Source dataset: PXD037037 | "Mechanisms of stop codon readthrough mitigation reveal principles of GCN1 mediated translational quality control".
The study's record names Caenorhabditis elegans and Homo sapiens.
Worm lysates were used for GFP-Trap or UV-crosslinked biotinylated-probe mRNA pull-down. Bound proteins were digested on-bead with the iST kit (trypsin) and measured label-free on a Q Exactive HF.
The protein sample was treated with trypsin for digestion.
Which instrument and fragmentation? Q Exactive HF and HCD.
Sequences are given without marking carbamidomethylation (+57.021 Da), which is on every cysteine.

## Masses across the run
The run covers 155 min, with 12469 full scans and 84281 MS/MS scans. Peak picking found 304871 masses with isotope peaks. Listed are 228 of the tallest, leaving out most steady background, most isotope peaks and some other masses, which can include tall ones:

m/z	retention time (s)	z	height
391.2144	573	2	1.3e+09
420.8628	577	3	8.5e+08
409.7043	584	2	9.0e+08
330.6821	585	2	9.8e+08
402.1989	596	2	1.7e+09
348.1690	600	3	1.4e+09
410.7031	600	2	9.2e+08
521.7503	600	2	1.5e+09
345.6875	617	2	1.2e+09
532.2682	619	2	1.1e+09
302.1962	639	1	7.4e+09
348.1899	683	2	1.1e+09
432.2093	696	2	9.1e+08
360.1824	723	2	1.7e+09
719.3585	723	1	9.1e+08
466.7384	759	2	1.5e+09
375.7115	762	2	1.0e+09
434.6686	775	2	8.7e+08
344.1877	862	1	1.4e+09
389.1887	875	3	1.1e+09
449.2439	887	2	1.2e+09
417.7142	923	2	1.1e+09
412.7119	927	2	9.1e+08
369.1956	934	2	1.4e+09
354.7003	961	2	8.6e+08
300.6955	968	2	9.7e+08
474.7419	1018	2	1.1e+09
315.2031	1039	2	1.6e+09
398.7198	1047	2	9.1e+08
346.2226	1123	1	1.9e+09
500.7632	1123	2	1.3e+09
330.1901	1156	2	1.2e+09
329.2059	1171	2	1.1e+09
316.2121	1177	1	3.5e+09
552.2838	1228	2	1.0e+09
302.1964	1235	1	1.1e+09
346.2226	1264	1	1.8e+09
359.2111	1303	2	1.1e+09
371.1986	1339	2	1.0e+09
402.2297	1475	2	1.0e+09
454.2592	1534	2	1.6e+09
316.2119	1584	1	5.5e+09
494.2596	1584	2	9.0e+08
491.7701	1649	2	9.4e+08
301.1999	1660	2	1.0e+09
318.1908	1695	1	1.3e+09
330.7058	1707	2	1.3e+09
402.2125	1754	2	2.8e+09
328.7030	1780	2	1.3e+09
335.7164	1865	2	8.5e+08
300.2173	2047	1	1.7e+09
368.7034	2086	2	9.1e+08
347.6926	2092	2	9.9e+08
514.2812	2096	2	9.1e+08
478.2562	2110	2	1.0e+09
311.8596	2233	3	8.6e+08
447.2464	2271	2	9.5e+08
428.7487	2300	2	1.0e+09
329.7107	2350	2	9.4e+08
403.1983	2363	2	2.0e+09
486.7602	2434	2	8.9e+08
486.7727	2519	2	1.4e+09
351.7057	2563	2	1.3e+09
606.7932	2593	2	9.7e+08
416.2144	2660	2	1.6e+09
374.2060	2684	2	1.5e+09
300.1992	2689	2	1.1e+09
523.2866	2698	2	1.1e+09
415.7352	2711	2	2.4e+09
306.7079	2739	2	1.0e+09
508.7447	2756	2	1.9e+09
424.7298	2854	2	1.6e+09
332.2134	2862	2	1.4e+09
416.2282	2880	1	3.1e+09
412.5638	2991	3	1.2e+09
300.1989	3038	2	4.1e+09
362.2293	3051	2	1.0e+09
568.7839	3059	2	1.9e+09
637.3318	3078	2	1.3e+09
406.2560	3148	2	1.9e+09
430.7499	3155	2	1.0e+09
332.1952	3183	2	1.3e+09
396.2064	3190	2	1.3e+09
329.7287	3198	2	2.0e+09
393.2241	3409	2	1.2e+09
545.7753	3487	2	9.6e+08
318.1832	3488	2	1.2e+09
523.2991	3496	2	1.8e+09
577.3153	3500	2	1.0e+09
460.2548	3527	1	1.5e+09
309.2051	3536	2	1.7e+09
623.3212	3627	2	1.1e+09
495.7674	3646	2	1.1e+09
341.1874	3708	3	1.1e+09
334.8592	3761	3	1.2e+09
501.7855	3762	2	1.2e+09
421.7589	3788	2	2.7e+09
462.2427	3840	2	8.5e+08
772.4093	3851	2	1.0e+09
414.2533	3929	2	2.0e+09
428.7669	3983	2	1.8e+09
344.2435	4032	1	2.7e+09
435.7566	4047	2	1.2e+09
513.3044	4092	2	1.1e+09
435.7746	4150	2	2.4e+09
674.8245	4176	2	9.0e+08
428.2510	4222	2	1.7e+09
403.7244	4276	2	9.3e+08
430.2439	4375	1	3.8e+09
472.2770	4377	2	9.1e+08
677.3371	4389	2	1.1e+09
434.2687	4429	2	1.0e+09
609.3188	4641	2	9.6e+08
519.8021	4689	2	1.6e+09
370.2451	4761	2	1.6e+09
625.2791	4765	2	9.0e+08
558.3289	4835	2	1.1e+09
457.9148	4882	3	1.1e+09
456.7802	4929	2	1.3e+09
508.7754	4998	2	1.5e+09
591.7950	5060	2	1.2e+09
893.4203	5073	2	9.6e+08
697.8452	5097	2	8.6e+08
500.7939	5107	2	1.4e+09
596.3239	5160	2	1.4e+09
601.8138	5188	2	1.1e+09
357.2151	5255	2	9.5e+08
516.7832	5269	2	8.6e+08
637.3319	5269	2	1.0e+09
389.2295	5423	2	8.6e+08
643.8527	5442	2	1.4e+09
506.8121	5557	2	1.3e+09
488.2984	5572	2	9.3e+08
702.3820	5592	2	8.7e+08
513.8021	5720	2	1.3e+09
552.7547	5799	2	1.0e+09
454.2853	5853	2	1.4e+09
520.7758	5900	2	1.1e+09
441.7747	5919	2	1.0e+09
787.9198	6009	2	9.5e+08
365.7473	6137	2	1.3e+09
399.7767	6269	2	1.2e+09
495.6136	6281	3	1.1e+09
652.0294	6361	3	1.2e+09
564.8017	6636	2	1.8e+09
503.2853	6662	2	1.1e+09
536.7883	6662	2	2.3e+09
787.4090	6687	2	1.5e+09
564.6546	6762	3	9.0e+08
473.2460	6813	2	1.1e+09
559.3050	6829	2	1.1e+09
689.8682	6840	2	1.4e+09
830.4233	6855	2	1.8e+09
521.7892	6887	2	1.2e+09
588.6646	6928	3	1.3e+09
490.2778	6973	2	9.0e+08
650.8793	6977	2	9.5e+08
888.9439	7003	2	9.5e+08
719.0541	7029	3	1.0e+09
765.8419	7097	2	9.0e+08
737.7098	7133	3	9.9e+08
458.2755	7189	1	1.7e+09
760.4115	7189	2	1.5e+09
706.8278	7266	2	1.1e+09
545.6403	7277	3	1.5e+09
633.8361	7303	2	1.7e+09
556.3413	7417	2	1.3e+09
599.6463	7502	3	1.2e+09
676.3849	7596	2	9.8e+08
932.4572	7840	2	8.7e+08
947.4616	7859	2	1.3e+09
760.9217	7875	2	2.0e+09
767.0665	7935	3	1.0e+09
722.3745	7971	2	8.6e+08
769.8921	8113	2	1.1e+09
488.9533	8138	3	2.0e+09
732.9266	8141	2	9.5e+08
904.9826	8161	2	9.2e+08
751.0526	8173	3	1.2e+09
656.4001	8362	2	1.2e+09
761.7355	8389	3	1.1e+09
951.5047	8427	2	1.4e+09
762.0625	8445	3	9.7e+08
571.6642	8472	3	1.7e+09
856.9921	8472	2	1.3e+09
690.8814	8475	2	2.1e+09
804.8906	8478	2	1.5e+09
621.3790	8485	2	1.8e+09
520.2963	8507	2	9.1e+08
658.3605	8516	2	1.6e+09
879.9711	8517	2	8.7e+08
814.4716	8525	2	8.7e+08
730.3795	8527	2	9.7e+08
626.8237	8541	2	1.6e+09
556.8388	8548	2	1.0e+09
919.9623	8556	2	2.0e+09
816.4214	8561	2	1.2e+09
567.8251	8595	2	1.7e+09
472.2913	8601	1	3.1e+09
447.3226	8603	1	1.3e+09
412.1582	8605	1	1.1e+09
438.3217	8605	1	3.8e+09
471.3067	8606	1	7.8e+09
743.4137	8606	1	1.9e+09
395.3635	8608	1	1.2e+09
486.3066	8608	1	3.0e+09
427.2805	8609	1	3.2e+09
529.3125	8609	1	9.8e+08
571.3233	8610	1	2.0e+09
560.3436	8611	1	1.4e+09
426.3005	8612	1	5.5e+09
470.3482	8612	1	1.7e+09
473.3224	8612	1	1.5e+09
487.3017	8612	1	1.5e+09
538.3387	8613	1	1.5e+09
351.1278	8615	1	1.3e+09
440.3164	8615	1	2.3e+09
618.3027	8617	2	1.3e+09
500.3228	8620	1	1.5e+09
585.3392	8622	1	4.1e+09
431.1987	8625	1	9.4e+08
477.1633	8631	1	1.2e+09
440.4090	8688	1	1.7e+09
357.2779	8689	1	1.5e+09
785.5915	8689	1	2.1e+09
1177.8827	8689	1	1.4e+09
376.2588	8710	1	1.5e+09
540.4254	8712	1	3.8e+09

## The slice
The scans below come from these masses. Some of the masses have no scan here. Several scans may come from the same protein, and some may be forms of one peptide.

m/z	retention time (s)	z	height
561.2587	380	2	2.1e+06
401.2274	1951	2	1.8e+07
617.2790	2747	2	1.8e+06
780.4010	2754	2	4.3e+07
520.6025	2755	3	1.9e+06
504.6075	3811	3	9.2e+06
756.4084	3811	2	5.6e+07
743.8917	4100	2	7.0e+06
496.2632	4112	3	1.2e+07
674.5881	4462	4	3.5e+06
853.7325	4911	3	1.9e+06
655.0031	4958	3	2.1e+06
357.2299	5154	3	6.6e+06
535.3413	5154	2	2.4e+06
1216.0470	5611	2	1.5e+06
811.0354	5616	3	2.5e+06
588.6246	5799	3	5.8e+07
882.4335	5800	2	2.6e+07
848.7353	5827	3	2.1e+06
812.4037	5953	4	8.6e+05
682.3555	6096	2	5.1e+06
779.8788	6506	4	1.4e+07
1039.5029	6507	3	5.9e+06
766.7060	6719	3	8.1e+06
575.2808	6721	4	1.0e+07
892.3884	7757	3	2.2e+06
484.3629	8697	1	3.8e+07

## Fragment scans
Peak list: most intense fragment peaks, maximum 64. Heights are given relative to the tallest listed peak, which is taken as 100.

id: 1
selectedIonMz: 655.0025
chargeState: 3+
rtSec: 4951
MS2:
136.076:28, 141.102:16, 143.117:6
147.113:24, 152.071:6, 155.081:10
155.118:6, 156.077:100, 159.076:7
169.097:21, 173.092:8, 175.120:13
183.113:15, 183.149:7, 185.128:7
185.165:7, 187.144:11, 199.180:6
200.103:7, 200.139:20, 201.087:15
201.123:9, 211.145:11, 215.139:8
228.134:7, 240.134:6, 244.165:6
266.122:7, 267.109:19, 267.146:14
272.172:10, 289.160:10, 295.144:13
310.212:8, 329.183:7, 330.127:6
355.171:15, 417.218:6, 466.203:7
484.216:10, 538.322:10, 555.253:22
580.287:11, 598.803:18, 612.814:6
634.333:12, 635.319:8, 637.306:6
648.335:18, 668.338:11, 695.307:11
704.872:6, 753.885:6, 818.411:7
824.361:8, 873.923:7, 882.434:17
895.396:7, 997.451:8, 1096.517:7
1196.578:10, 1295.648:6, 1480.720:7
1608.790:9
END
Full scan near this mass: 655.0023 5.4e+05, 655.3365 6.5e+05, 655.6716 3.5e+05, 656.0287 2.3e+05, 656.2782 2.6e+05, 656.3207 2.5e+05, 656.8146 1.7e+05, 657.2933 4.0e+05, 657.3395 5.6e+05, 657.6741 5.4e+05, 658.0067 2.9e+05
Best candidate: AKEENRPIEEVIAEAQH
Confidence: 0.99
Matched peaks: y1 = 156.08, y3 = 355.17, y4 = 484.22, y5 = 555.25, y6 = 668.34, y15(2+) = 882.43, b2 = 200.14, b3 = 329.18, b10(2+) = 598.80, b11(2+) = 648.34, b12(2+) = 704.87, y2-NH3 = 267.11, y4-H2O = 466.20, y15-NH3(2+) = 873.92, b2-NH3 = 183.11, internal AE-CO = 173.09, internal PI-CO = 183.15, internal IA = 185.13, internal AQ = 200.10, internal AE = 201.09, internal PI = 211.15

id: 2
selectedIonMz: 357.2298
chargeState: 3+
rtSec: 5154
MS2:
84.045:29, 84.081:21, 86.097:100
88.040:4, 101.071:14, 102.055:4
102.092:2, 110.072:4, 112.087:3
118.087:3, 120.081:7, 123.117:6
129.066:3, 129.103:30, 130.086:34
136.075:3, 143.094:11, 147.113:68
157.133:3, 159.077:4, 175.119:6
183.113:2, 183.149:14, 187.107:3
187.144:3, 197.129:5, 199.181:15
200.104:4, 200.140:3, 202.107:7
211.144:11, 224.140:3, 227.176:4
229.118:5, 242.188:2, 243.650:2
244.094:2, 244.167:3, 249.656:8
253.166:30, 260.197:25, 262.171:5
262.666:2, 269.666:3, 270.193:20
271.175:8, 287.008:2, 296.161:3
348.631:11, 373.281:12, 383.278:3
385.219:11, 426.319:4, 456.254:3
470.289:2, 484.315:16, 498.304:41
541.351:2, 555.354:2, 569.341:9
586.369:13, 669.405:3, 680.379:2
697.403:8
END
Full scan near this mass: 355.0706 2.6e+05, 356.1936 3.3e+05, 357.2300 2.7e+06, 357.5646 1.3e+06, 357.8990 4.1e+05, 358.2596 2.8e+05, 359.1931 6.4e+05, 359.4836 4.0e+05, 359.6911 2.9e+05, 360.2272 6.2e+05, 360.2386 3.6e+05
Best candidate: LRIDAQLIK
Confidence: 0.99
Matched peaks: y1 = 147.11, y2 = 260.20, y3 = 373.28, y3(2+) = 187.14, b2 = 270.19, b3 = 383.28, b4 = 498.30, b4(2+) = 249.66, b5 = 569.34, b6 = 697.40, y1-H2O = 129.10, y1-NH3 = 130.09, y2-H2O = 242.19, y4-NH3 = 484.32, y5-NH3 = 555.35, y8-NH3(2+) = 470.29, b2-NH3 = 253.17, b6-NH3 = 680.38, a6 = 669.41, internal LI-CO = 199.18, internal AQ = 200.10, internal LI = 227.18, internal ID = 229.12, internal RID = 385.22, internal RIDA = 456.25, Imm-Q-NH3 = 84.05, Imm-K-NH3 = 84.08, Imm-L/I = 86.10, Imm-D = 88.04, Imm-Q = 101.07, Imm-R-NH3 = 112.09

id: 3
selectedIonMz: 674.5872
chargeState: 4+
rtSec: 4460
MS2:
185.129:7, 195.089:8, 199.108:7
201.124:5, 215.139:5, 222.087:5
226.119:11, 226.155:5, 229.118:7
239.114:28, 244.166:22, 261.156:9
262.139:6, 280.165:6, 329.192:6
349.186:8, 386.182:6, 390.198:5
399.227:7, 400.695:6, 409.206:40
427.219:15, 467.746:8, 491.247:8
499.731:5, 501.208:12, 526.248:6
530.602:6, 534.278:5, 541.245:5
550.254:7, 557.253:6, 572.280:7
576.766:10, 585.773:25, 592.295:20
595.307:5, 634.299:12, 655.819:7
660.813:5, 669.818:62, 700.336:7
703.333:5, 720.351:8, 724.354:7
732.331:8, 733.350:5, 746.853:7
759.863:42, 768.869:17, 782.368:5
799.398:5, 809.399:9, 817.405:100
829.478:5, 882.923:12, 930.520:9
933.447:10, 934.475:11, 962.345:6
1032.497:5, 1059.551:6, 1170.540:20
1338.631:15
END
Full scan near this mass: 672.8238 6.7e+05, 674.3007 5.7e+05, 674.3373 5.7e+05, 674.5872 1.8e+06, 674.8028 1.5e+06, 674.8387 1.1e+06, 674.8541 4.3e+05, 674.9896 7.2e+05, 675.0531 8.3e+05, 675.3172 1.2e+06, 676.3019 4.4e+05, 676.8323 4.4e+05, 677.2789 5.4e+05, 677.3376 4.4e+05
Best candidate: KGSGISESHDTAPAPTVEIPQTTEGGK isolated at M+1
Confidence: 0.99
Matched peaks: y3 = 261.16, y4 = 390.20, y5 = 491.25, y6 = 592.30, y7 = 720.35, y8 = 817.41, y8(2+) = 409.21, b10(2+) = 499.73, b11(2+) = 550.25, b12 = 1170.54, b12(2+) = 585.77, b13(2+) = 634.30, b14 = 1338.63, b14(2+) = 669.82, b16(2+) = 768.87, b18(2+) = 882.92, y7-NH3 = 703.33, y8-H2O = 799.40, y8-NH3(2+) = 400.70, b11-H2O(2+) = 541.25, b12-H2O(2+) = 576.77, b14-H2O(2+) = 660.81, b16-H2O(2+) = 759.86, b17-H2O(2+) = 809.40, internal PT = 199.11, internal IS = 201.12, internal PQ = 226.12, internal VE = 229.12, internal PTVE = 427.22, internal PQTTE = 557.25, internal PAPTVE = 595.31

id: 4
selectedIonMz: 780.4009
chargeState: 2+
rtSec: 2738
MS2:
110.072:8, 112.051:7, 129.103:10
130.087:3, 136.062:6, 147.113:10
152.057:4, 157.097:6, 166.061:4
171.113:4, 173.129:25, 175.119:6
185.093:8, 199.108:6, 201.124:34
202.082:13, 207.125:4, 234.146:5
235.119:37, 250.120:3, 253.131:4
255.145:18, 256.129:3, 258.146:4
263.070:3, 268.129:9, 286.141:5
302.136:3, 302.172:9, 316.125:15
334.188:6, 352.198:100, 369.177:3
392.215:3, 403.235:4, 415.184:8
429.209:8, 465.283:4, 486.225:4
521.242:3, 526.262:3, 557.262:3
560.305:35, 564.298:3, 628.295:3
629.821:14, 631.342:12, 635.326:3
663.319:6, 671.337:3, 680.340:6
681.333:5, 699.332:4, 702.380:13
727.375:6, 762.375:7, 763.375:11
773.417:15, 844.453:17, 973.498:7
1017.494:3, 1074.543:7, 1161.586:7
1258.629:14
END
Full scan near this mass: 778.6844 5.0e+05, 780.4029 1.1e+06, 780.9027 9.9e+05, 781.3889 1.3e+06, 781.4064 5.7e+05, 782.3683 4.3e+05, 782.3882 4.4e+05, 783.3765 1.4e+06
Best candidate: TVTPSTEAAAAPASASK
Confidence: 0.99
Matched peaks: y1 = 147.11, y2 = 234.15, y4 = 392.22, y6 = 560.31, y7 = 631.34, y8 = 702.38, y9 = 773.42, y10 = 844.45, y11 = 973.50, y12 = 1074.54, y13 = 1161.59, y14 = 1258.63, y14(2+) = 629.82, y15(2+) = 680.34, b2 = 201.12, b3 = 302.17, y1-H2O = 129.10, y1-NH3 = 130.09, y15-H2O(2+) = 671.34, a2 = 173.13, internal PAS = 256.13, internal TPS-H2O = 268.13, internal TPS = 286.14, internal TEA = 302.14, internal PSTE = 415.18

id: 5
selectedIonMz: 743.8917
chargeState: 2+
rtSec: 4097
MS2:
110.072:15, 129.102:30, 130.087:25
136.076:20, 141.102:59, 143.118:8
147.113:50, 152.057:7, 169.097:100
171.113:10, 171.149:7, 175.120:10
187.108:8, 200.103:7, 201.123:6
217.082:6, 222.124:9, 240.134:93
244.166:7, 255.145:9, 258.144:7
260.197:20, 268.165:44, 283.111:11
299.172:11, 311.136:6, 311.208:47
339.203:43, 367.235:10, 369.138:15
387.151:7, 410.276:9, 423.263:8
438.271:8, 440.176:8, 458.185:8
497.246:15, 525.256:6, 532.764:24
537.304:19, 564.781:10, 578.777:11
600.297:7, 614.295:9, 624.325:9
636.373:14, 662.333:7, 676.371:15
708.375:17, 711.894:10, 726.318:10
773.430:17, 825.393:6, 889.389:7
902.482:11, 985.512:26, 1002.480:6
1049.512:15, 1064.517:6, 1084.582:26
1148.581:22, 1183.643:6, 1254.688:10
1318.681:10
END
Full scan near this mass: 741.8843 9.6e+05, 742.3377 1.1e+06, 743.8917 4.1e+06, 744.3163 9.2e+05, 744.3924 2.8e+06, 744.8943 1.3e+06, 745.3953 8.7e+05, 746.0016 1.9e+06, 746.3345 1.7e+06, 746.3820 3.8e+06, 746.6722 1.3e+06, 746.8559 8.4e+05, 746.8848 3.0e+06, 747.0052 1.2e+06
Best candidate: APAVVM[Oxidation]EHVNYIK
Confidence: 0.99
Matched peaks: y1 = 147.11, y2 = 260.20, y3 = 423.26, y4 = 537.30, y5 = 636.37, y6 = 773.43, y7 = 902.48, y8 = 1049.51, y8(2+) = 525.26, y9 = 1148.58, y10(2+) = 624.33, y11 = 1318.68, y12(2+) = 708.38, b2 = 169.10, b3 = 240.13, b4 = 339.20, b5 = 438.27, b10 = 1064.52, b10(2+) = 532.76, b11(2+) = 614.30, y1-H2O = 129.10, y1-NH3 = 130.09, y8-CH4SO = 985.51, y9-CH4SO = 1084.58, y10-CH4SO = 1183.64, y11-CH4SO = 1254.69, y12-CH4SO(2+) = 676.37, b3-H2O = 222.12, a2 = 141.10, a4 = 311.21, a5 = 410.28, precursor-CH4SO(2+) = 711.89, internal AV-CO = 143.12, internal AV = 171.11, internal PAV = 268.17, internal PAVV = 367.24, Imm-H = 110.07, Imm-Y = 136.08

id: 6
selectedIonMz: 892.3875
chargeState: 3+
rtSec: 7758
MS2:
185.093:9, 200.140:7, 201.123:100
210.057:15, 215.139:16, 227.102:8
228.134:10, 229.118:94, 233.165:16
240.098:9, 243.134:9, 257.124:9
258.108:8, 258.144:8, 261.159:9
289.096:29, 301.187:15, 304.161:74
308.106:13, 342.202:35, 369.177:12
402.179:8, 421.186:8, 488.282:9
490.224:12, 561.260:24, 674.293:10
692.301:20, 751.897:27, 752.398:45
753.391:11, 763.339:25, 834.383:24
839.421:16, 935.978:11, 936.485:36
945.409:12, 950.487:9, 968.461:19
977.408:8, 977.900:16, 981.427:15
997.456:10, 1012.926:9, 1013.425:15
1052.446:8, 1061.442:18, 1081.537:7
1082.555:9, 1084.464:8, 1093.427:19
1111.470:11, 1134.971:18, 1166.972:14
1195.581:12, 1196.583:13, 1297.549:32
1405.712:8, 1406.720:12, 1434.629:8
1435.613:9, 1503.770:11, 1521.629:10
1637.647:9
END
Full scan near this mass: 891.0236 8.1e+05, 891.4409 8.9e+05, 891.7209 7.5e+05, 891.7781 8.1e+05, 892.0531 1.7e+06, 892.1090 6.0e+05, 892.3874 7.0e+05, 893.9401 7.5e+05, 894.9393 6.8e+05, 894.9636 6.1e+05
Best candidate: DIIFCAGLM[Oxidation]DSHGENYAAMAADER isolated at M+2
Confidence: 0.95
Matched peaks: y2 = 304.16, y4 = 490.22, y5 = 561.26, y6 = 692.30, y7 = 763.34, y8 = 834.38, y9 = 997.46, y10 = 1111.47, y12 = 1297.55, y13 = 1434.63, y14 = 1521.63, y18(2+) = 977.41, y19(2+) = 1012.93, b2 = 229.12, b3 = 342.20, y6-H2O = 674.29, y18-CH4SO(2+) = 945.41, a2 = 201.12, internal IF-CO = 233.17, internal AAD = 258.11, internal IF = 261.16, internal CAG = 289.10, internal FC = 308.11, internal CAGL = 402.18, y19(2+) isotope = 1013.43

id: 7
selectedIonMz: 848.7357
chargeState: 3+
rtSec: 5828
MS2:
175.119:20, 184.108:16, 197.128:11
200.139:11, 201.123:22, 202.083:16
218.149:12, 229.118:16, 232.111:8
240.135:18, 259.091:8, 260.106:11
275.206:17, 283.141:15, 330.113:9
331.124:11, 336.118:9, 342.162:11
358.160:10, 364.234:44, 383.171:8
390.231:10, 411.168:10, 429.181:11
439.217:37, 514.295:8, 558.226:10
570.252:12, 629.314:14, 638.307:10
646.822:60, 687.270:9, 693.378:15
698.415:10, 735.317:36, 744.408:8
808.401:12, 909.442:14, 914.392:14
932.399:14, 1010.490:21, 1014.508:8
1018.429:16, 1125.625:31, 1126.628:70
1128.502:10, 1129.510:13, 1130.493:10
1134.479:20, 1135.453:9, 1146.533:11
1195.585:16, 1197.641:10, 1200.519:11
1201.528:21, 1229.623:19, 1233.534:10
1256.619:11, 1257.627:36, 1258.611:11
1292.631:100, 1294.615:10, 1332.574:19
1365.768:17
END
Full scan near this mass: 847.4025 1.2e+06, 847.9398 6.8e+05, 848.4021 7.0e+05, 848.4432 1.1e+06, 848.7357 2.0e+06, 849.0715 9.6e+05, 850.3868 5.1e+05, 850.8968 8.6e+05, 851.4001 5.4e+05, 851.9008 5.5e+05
Best candidate: QMSVEELDYGVPGQTTDTTTDKK isolated at M+1
Confidence: 0.90
Matched peaks: y2 = 275.21, y3 = 390.23, y6 = 693.38, y7 = 808.40, y8 = 909.44, y9 = 1010.49, y11 = 1195.59, y12 = 1292.63, y12(2+) = 646.82, b2 = 260.11, b8 = 932.40, y12-NH3(2+) = 638.31, b3-NH3 = 330.11, b4-NH3 = 429.18, b5-NH3 = 558.23, b6-NH3 = 687.27, b8-H2O = 914.39, b10-H2O = 1134.48, b10-NH3 = 1135.45, b11-H2O = 1233.53, a2 = 232.11, internal PGQ = 283.14, internal DYG = 336.12, internal VEE = 358.16

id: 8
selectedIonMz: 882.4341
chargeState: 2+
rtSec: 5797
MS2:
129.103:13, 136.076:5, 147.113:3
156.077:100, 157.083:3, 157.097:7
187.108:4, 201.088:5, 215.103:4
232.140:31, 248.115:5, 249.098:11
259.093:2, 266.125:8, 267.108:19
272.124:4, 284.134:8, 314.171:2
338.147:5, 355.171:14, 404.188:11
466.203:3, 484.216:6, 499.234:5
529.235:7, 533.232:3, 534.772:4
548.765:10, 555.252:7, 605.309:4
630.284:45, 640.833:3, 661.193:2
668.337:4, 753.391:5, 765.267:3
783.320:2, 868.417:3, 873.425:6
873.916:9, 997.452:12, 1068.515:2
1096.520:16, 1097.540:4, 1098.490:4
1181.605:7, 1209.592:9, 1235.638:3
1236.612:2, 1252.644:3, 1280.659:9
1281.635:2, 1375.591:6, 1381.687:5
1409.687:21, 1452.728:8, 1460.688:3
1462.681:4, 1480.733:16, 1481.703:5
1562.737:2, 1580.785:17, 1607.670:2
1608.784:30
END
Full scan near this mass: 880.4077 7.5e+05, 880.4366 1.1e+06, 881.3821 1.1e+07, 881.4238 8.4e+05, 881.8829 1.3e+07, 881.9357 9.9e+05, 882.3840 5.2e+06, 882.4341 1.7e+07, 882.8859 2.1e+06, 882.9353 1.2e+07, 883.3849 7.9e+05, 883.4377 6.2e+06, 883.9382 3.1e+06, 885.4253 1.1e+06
Compared with scan 1, this peptide measures about 199.13 Da lighter. Recurring here: scan 1's y1, y3, y4, y5 and y6. Shifted by that mass, divided by the ion's charge: scan 1's b10(2+) to 499.23 (b8(2+) here), b11(2+) to 548.77 (b9(2+) here), b12(2+) to 605.31 (b10(2+) here).
Best candidate: EENRPIEEVIAEAQH
Confidence: 0.99
Matched peaks: y1 = 156.08, y2 = 284.13, y3 = 355.17, y4 = 484.22, y5 = 555.25, y6 = 668.34, y11 = 1235.64, y13(2+) = 753.39, b2 = 259.09, b4 = 529.24, b7 = 868.42, b8 = 997.45, b8(2+) = 499.23, b9 = 1096.52, b9(2+) = 548.77, b10 = 1209.59, b10(2+) = 605.31, b11 = 1280.66, b11(2+) = 640.83, b12 = 1409.69, b13 = 1480.73, b14 = 1608.78, y2-H2O = 266.13, y2-NH3 = 267.11, y3-NH3 = 338.15, y4-H2O = 466.20, a13 = 1452.73, a14 = 1580.79, precursor-H2O(2+) = 873.43, precursor-NH3(2+) = 873.92, internal AE = 201.09, internal AEA = 272.12, internal IAE = 314.17

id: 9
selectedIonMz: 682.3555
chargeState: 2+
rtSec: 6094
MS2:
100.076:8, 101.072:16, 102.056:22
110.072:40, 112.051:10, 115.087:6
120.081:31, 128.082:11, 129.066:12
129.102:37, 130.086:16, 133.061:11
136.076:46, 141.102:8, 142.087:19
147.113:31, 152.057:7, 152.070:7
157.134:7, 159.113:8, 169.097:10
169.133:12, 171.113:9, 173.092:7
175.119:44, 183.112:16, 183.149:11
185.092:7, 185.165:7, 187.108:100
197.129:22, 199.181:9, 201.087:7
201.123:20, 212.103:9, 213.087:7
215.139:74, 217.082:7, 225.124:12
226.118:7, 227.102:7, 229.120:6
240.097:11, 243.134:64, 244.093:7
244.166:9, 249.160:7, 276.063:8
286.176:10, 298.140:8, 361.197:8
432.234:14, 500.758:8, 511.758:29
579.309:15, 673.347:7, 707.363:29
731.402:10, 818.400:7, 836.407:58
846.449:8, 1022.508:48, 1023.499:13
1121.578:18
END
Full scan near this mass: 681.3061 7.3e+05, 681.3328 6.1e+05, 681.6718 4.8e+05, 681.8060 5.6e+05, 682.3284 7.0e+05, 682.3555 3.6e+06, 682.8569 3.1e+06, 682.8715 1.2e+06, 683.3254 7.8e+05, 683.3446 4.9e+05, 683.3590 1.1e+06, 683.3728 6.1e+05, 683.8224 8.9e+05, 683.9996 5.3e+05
Best candidate: unidentified

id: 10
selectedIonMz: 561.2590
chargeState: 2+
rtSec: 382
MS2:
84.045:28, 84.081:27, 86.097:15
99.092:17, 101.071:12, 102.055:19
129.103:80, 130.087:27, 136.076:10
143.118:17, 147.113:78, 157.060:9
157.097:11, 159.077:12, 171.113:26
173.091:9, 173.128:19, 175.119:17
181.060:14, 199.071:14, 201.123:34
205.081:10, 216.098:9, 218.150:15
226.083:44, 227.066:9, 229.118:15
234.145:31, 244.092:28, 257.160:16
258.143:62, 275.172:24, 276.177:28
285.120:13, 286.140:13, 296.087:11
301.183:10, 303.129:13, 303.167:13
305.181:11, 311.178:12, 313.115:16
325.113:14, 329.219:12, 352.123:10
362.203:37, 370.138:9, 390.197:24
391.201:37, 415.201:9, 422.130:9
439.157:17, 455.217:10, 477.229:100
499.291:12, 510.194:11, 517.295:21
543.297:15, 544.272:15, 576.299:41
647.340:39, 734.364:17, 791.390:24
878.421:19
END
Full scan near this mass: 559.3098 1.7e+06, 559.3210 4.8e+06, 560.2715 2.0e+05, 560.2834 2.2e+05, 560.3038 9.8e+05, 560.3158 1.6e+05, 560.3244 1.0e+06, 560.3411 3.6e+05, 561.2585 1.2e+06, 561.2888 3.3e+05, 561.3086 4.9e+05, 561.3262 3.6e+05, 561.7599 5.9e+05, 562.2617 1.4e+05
Best candidate: ENSGSAVN[Deamidated]GSAK
Confidence: 0.99
Matched peaks: y1 = 147.11, y2 = 218.15, y3 = 305.18, y4 = 362.20, y5 = 477.23, y6 = 576.30, y7 = 647.34, y8 = 734.36, y9 = 791.39, y10 = 878.42, b2 = 244.09, y1-H2O = 129.10, y1-NH3 = 130.09, y2-NH3 = 201.12, b2-H2O = 226.08, b2-NH3 = 227.07, b3-H2O = 313.12, b4-H2O = 370.14, a1 = 102.06, a2 = 216.10, a3 = 303.13, internal AV-CO = 143.12, internal SA = 159.08, internal AV = 171.11, internal SAV = 258.14, internal AVN[Deamidated] = 286.14, Imm-E-H2O = 84.05, Imm-K-NH3 = 84.08

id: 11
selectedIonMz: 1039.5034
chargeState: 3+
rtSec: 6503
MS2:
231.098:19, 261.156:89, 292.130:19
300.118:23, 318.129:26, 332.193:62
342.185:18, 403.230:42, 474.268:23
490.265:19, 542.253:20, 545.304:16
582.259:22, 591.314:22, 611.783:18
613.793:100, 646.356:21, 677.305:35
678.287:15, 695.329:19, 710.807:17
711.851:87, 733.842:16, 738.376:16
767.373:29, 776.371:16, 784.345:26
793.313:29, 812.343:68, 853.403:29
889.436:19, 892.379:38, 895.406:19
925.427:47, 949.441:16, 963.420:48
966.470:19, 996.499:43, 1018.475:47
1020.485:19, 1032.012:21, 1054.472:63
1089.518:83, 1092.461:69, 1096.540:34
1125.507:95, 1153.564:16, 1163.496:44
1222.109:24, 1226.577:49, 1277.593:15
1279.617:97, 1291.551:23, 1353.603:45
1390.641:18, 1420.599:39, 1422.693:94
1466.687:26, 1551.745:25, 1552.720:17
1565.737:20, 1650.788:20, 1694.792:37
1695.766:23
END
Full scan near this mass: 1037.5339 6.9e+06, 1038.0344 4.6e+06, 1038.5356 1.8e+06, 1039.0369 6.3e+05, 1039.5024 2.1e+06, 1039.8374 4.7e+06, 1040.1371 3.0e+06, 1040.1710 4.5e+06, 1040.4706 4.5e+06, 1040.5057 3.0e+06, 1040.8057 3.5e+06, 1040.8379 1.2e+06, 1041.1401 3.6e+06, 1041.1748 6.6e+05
Best candidate: TESVEEHIEAPMIVEPVHAENETAAAAGGK
Confidence: 0.99
Matched peaks: y3 = 261.16, y4 = 332.19, y5 = 403.23, y6 = 474.27, y7 = 545.30, y8 = 646.36, y10 = 889.44, y11 = 1018.48, y12 = 1089.52, y13 = 1226.58, y13(2+) = 613.79, y15 = 1422.69, y15(2+) = 711.85, y16 = 1551.75, y16(2+) = 776.37, y20(2+) = 996.50, y21(2+) = 1032.01, y22(2+) = 1096.54, b2 = 231.10, b3 = 318.13, b7 = 812.34, b8 = 925.43, b9 = 1054.47, b10 = 1125.51, b11(2+) = 611.78, b12 = 1353.60, b12(2+) = 677.31, b13 = 1466.69, b13(2+) = 733.84, b14 = 1565.74, b15 = 1694.79, y16-H2O(2+) = 767.37, b3-H2O = 300.12, b23-H2O(2+) = 1277.59, a7 = 784.35, internal PMI = 342.19

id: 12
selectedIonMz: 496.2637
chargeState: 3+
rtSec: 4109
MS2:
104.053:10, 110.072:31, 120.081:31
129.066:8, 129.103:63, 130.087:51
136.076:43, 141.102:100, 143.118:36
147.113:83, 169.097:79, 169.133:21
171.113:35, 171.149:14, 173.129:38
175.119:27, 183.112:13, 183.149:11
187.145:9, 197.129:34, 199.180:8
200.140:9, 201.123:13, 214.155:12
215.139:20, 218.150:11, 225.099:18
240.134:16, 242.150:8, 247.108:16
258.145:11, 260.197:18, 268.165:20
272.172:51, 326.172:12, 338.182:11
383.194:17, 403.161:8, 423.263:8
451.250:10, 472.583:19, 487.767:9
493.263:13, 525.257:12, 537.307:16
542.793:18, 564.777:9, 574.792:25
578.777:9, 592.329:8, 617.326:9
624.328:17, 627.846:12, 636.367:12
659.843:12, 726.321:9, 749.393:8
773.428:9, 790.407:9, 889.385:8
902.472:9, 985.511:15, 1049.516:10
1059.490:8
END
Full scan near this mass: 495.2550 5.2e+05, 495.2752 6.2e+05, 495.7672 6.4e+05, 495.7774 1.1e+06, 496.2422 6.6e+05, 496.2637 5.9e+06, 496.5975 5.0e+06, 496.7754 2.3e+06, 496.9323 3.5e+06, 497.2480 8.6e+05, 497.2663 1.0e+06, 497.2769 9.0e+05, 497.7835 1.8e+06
Same neutral mass as scan 5, at another charge and at about the same time. Shared peaks include scan 5's y3, y4, y5, y6, y7, y8, y8(2+) and y10(2+).
Best candidate: APAVVM[Oxidation]EHVNYIK
Confidence: 0.99
Matched peaks: y1 = 147.11, y2 = 260.20, y3 = 423.26, y4 = 537.31, y5 = 636.37, y6 = 773.43, y7 = 902.47, y8 = 1049.52, y8(2+) = 525.26, y9(2+) = 574.79, y10(2+) = 624.33, y11(2+) = 659.84, y12(3+) = 472.58, b2 = 169.10, b3 = 240.13, y1-H2O = 129.10, y1-NH3 = 130.09, y8-CH4SO = 985.51, y8-CH4SO(2+) = 493.26, y9-CH4SO(2+) = 542.79, y10-CH4SO(2+) = 592.33, y11-CH4SO(2+) = 627.85, a2 = 141.10, internal AV-CO = 143.12, internal AV = 171.11, internal PAV = 268.17, Imm-M = 104.05, Imm-H = 110.07, Imm-Y = 136.08

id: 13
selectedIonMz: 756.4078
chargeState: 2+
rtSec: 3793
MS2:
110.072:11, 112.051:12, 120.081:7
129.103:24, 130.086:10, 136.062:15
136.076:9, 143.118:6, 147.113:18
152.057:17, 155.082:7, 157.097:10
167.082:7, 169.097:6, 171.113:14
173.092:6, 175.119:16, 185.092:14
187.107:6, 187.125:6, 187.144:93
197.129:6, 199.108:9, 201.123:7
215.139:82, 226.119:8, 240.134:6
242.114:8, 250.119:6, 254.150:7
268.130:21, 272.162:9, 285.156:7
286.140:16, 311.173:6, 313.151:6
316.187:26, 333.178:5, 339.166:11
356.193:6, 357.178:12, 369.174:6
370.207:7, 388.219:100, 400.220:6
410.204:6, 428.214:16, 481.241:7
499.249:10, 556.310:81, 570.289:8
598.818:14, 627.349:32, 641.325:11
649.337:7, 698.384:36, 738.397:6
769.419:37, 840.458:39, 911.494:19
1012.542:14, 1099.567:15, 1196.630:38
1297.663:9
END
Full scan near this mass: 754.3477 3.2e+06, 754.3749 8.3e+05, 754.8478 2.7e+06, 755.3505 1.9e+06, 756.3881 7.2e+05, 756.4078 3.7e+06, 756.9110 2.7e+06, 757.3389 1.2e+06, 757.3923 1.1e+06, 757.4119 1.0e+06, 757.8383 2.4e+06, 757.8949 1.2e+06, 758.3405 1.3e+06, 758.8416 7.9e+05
Best candidate: TITPSTAAAAAPAPGSK
Confidence: 0.99
Matched peaks: y1 = 147.11, y4 = 388.22, y6 = 556.31, y7 = 627.35, y8 = 698.38, y9 = 769.42, y10 = 840.46, y11 = 911.49, y12 = 1012.54, y13 = 1099.57, y14 = 1196.63, y14(2+) = 598.82, y15 = 1297.66, y15(2+) = 649.34, b2 = 215.14, b3 = 316.19, y1-H2O = 129.10, y1-NH3 = 130.09, y4-H2O = 370.21, b2-H2O = 197.13, a2 = 187.14, internal PG = 155.08, internal PS-CO = 157.10, internal PS-H2O = 167.08, internal AP = 169.10, internal TP-CO = 171.11, internal TA = 173.09, internal PS = 185.09, internal TP = 199.11, internal APG = 226.12, internal AAP = 240.13, internal PGS = 242.11, internal TPS-H2O = 268.13, internal AAAA = 285.16, internal TPS = 286.14, internal AAAP = 311.17, internal APGS = 313.15, internal PSTA = 357.18, internal PAPGS = 410.20, internal PSTAA = 428.21, internal PSTAAA = 499.25

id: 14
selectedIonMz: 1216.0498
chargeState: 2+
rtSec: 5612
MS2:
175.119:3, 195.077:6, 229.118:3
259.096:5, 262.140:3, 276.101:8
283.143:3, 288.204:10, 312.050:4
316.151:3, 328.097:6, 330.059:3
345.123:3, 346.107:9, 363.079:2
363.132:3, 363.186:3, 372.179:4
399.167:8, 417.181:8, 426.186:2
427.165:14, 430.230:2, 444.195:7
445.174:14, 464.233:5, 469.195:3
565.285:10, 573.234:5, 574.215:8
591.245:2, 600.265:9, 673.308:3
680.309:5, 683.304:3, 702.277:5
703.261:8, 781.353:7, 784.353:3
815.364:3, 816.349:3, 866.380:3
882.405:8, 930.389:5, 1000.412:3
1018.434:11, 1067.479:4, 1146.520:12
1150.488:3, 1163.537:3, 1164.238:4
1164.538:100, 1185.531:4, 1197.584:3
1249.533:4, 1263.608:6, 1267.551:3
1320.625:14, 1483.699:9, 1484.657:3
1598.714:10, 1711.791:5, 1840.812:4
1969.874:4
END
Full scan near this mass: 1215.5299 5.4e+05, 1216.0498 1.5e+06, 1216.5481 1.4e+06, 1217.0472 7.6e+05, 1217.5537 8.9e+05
Best candidate: QM[Oxidation]SVEELDYGVPGQTTDTTTDK
Confidence: 0.99
Matched peaks: y2 = 262.14, y3 = 363.19, y4 = 464.23, y5 = 565.29, y6 = 680.31, y7 = 781.35, y8 = 882.41, y10 = 1067.48, y11 = 1164.54, y12 = 1263.61, y13 = 1320.63, y14 = 1483.70, y15 = 1598.71, y16 = 1711.79, y18 = 1969.87, b2 = 276.10, b3 = 363.13, b5 = 591.25, b11 = 1267.55, y11-H2O = 1146.52, b3-H2O = 345.12, b3-NH3 = 346.11, b4-H2O = 444.20, b4-NH3 = 445.17, b5-H2O = 573.23, b5-NH3 = 574.22, b6-H2O = 702.28, b6-NH3 = 703.26, b7-H2O = 815.36, b7-NH3 = 816.35, b8-H2O = 930.39, b11-H2O = 1249.53, internal VE = 229.12, internal SVE = 316.15, internal EEL = 372.18, internal PGQTTD = 600.27

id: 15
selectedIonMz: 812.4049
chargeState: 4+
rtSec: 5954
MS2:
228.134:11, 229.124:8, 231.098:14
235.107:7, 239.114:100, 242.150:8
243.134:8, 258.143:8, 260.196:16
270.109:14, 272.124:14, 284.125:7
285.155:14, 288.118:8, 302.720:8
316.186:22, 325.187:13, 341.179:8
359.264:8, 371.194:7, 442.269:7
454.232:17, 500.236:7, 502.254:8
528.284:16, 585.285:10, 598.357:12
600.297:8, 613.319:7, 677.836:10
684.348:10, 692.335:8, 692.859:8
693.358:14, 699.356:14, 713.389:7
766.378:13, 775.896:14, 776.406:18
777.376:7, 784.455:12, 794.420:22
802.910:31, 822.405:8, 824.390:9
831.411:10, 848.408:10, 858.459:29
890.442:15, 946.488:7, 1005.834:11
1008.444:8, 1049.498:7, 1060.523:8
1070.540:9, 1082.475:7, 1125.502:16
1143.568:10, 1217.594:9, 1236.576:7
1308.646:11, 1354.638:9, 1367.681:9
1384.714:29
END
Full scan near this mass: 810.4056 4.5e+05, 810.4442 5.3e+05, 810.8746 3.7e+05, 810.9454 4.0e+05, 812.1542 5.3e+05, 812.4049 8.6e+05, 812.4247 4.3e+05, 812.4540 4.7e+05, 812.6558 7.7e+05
Best candidate: TESVEEHIEAPMIVEPVHAENETAAAAGGKK isolated at M+2
Confidence: 0.60
Matched peaks: y13 = 1217.59, y14 = 1354.64, y14(2+) = 677.84, y16(2+) = 775.90, y19(2+) = 946.49, y21(2+) = 1060.52, b2 = 231.10, b10 = 1125.50, b22(3+) = 824.39, y13-H2O(2+) = 600.30, y17-H2O(2+) = 831.41

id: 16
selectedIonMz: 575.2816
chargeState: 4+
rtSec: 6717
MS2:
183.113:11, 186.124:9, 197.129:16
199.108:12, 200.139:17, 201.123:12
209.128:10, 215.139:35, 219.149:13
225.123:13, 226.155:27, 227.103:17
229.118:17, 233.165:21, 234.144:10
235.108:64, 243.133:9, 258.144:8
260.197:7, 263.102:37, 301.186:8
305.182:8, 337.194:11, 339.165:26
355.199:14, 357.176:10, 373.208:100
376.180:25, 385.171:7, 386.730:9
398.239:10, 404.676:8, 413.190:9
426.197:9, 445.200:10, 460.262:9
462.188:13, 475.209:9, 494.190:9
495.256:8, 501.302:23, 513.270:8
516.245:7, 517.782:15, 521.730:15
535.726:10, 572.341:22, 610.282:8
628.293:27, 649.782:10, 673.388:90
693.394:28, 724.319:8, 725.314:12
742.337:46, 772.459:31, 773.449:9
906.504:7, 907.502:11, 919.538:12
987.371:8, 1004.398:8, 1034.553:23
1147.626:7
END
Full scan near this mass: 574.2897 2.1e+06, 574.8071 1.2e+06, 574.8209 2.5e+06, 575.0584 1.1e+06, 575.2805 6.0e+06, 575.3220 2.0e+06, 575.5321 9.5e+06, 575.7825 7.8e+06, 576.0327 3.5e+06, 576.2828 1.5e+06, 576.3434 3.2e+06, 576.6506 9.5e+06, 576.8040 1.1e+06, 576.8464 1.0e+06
Best candidate: KPTADDNM[Oxidation]DFLDFVTAKPEK
Confidence: 0.99
Matched peaks: y3 = 373.21, y4 = 501.30, y5 = 572.34, y6 = 673.39, y6(2+) = 337.19, y7 = 772.46, y7(2+) = 386.73, y8(2+) = 460.26, y9 = 1034.55, y9(2+) = 517.78, y10 = 1147.63, b2 = 226.16, b4 = 398.24, b5 = 513.27, b6 = 628.29, b7 = 742.34, b9 = 1004.40, y2-H2O = 258.14, y3-H2O = 355.20, b2-NH3 = 209.13, b5-H2O = 495.26, b6-H2O = 610.28, b7-H2O = 724.32, b7-NH3 = 725.31, b9-NH3 = 987.37, b9-NH3(2+) = 494.19, internal VT-H2O = 183.11, internal PT = 199.11, internal AK = 200.14, internal VT = 201.12, internal PE = 227.10, internal LD = 229.12, internal DF-CO = 235.11, internal DF = 263.10, internal TAK = 301.19, internal PTAD = 385.17

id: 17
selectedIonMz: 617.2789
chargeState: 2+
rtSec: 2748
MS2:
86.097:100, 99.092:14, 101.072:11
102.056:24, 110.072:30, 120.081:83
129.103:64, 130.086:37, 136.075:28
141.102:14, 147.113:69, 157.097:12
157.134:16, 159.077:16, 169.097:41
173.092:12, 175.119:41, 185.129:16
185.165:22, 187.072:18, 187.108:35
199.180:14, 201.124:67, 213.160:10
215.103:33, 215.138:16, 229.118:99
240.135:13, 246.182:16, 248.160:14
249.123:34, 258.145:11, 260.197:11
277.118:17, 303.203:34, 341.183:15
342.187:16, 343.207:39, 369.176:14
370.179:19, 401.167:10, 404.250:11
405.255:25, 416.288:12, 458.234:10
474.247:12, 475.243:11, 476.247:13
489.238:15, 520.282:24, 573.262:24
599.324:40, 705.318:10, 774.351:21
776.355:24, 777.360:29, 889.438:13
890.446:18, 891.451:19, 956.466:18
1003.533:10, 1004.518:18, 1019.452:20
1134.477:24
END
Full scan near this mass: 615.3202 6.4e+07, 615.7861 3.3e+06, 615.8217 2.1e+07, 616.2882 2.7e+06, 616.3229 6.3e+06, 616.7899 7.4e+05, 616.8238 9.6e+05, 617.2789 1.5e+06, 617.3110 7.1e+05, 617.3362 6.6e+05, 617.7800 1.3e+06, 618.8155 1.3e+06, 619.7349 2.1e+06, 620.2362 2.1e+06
Best candidate: VDDDDEEIGVK
Confidence: 0.99
Matched peaks: y1 = 147.11, y2 = 246.18, y3 = 303.20, y4 = 416.29, y9 = 1019.45, y10 = 1134.48, b2 = 215.10, y1-H2O = 129.10, y1-NH3 = 130.09, a2 = 187.11, Imm-L/I = 86.10, Imm-E = 102.06

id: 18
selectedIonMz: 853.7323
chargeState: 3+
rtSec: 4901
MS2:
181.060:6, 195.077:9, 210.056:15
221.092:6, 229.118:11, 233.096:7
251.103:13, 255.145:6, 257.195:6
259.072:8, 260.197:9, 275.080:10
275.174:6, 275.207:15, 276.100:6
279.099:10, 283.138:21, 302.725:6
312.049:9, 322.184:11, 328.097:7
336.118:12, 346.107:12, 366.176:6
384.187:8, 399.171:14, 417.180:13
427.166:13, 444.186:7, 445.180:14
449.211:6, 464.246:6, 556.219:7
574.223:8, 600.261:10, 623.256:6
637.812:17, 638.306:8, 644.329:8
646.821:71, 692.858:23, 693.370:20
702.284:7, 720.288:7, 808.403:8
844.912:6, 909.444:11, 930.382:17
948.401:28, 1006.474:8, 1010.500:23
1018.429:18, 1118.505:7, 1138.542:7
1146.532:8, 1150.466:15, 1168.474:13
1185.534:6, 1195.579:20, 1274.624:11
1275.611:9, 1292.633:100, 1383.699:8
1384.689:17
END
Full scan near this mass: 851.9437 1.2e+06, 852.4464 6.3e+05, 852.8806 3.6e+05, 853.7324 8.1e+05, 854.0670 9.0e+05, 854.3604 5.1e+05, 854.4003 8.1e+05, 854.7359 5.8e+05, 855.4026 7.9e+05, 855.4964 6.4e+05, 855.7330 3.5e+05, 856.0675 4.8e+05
Compared with scan 14, the neutral mass is about 128.09 Da heavier. Recurring here: that scan's b2. Moved by the same mass: scan 14's y5 to 693.37 (y6 here), y6 to 808.40 (y7 here), y7 to 909.44 (y8 here), y8 to 1010.50 (y9 here), y10 to 1195.58 (y11 here).
Best candidate: QM[Oxidation]SVEELDYGVPGQTTDTTTDKK
Confidence: 0.99
Matched peaks: y2 = 275.21, y6 = 693.37, y7 = 808.40, y8 = 909.44, y9 = 1010.50, y10 = 1138.54, y11 = 1195.58, y12 = 1292.63, y12(2+) = 646.82, b2 = 276.10, b6 = 720.29, b8 = 948.40, b10 = 1168.47, y2-H2O = 257.20, y12-H2O = 1274.62, y12-NH3 = 1275.61, y12-H2O(2+) = 637.81, y12-NH3(2+) = 638.31, b2-NH3 = 259.07, b3-NH3 = 346.11, b4-H2O = 444.19, b4-NH3 = 445.18, b5-NH3 = 574.22, b6-H2O = 702.28, b8-H2O = 930.38, b10-H2O = 1150.47, internal YG = 221.09, internal VE = 229.12, internal DY-CO = 251.10, internal DY = 279.10, internal PGQ = 283.14, internal DYG = 336.12, internal PGQT = 384.19, internal PGQTTD = 600.26

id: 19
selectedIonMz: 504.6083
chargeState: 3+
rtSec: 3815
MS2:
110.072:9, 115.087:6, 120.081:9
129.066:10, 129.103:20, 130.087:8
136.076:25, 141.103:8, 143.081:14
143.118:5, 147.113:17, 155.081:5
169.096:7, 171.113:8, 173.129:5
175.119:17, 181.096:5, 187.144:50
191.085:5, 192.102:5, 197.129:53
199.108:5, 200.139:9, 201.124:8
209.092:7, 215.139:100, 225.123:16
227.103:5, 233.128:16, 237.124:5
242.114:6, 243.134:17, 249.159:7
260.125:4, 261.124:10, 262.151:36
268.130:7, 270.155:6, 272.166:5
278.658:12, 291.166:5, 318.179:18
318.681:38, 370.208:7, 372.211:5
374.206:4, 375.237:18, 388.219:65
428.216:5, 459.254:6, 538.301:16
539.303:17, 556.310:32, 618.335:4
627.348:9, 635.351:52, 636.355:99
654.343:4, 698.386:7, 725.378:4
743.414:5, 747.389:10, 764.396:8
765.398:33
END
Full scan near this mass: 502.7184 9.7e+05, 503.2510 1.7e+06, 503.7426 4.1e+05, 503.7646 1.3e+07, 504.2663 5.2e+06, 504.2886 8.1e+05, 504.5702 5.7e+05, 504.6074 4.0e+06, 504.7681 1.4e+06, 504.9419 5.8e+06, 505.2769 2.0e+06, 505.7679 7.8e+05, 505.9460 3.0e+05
The same neutral mass as scan 13, at another charge and at about the same time. Recurring here: that scan's b2, y1, y4, y6, y7 and y8.
Best candidate: TITPSTAAAAAPAPGSK
Confidence: 0.99
Matched peaks: y1 = 147.11, y3 = 291.17, y4 = 388.22, y5 = 459.25, y6 = 556.31, y6(2+) = 278.66, y7 = 627.35, y8 = 698.39, b2 = 215.14, y1-H2O = 129.10, y1-NH3 = 130.09, y4-H2O = 370.21, y6-H2O = 538.30, b2-H2O = 197.13, b7-H2O = 654.34, b8-H2O = 725.38, a2 = 187.14, internal PGS = 242.11, internal STA = 260.13, internal PSTAA = 428.22

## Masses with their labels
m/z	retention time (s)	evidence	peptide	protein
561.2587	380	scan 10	ENSGSAVN[Deamidated]GSAK	Nucleolar protein 16 (A0A4V0IJD5)
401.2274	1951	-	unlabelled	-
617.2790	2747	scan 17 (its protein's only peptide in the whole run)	VDDDDEEIGVK	NUC153 domain-containing protein (Q20969) (rests on one peptide)
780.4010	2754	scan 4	TVTPSTEAAAAPASASK	Nucleolar protein 16 (A0A4V0IJD5)
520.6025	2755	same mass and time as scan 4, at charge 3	TVTPSTEAAAAPASASK	Nucleolar protein 16 (A0A4V0IJD5)
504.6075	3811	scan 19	TITPSTAAAAAPAPGSK	Nucleolar protein 16 (A0A4V0IJD5)
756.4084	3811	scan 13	TITPSTAAAAAPAPGSK	Nucleolar protein 16 (A0A4V0IJD5)
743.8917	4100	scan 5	APAVVM[Oxidation]EHVNYIK	Nucleolar protein 16 (A0A4V0IJD5)
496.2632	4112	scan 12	APAVVM[Oxidation]EHVNYIK	Nucleolar protein 16 (A0A4V0IJD5)
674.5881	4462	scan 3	KGSGISESHDTAPAPTVEIPQTTEGGK isolated at M+1	Nucleolar protein 16 (A0A4V0IJD5)
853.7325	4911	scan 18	QM[Oxidation]SVEELDYGVPGQTTDTTTDKK	Nucleolar protein 16 (A0A4V0IJD5)
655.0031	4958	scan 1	AKEENRPIEEVIAEAQH	Nucleolar protein 16 (A0A4V0IJD5)
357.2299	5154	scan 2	LRIDAQLIK	Nucleolar protein 16 (A0A4V0IJD5)
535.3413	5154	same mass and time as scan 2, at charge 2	LRIDAQLIK	Nucleolar protein 16 (A0A4V0IJD5)
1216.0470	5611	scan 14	QM[Oxidation]SVEELDYGVPGQTTDTTTDK	Nucleolar protein 16 (A0A4V0IJD5)
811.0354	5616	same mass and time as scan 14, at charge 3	QM[Oxidation]SVEELDYGVPGQTTDTTTDK	Nucleolar protein 16 (A0A4V0IJD5)
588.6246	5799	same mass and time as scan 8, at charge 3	EENRPIEEVIAEAQH	Nucleolar protein 16 (A0A4V0IJD5)
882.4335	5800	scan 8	EENRPIEEVIAEAQH	Nucleolar protein 16 (A0A4V0IJD5)
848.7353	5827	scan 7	QMSVEELDYGVPGQTTDTTTDKK isolated at M+1	Nucleolar protein 16 (A0A4V0IJD5)
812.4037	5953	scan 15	TESVEEHIEAPMIVEPVHAENETAAAAGGKK isolated at M+2 (uncertain)	Nucleolar protein 16 (A0A4V0IJD5), if the peptide is right
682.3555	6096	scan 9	unlabelled	-
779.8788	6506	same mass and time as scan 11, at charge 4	TESVEEHIEAPMIVEPVHAENETAAAAGGK	Nucleolar protein 16 (A0A4V0IJD5)
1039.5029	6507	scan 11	TESVEEHIEAPMIVEPVHAENETAAAAGGK	Nucleolar protein 16 (A0A4V0IJD5)
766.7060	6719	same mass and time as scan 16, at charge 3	KPTADDNM[Oxidation]DFLDFVTAKPEK	Nucleolar protein 16 (A0A4V0IJD5)
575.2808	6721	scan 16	KPTADDNM[Oxidation]DFLDFVTAKPEK	Nucleolar protein 16 (A0A4V0IJD5)
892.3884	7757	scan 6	DIIFCAGLM[Oxidation]DSHGENYAAMAADER isolated at M+2	Nucleolar protein 16 (A0A4V0IJD5)
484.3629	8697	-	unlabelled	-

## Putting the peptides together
- Scans 1, 2, 3, 4, 5, 6, 7, 8, 10, 11, 12, 13, 14, 16, 18 and 19: 13 peptides of Nucleolar protein 16 (CELE_F49E2.5, A0A4V0IJD5). These scans cover residues 819-868, 907-923, 959-975, 982-1008, 1016-1027, 1029-1051, 1165-1173, 1179-1191, 1217-1240 and 1269-1285 of its 1285 residues. Scan 15 may belong here too.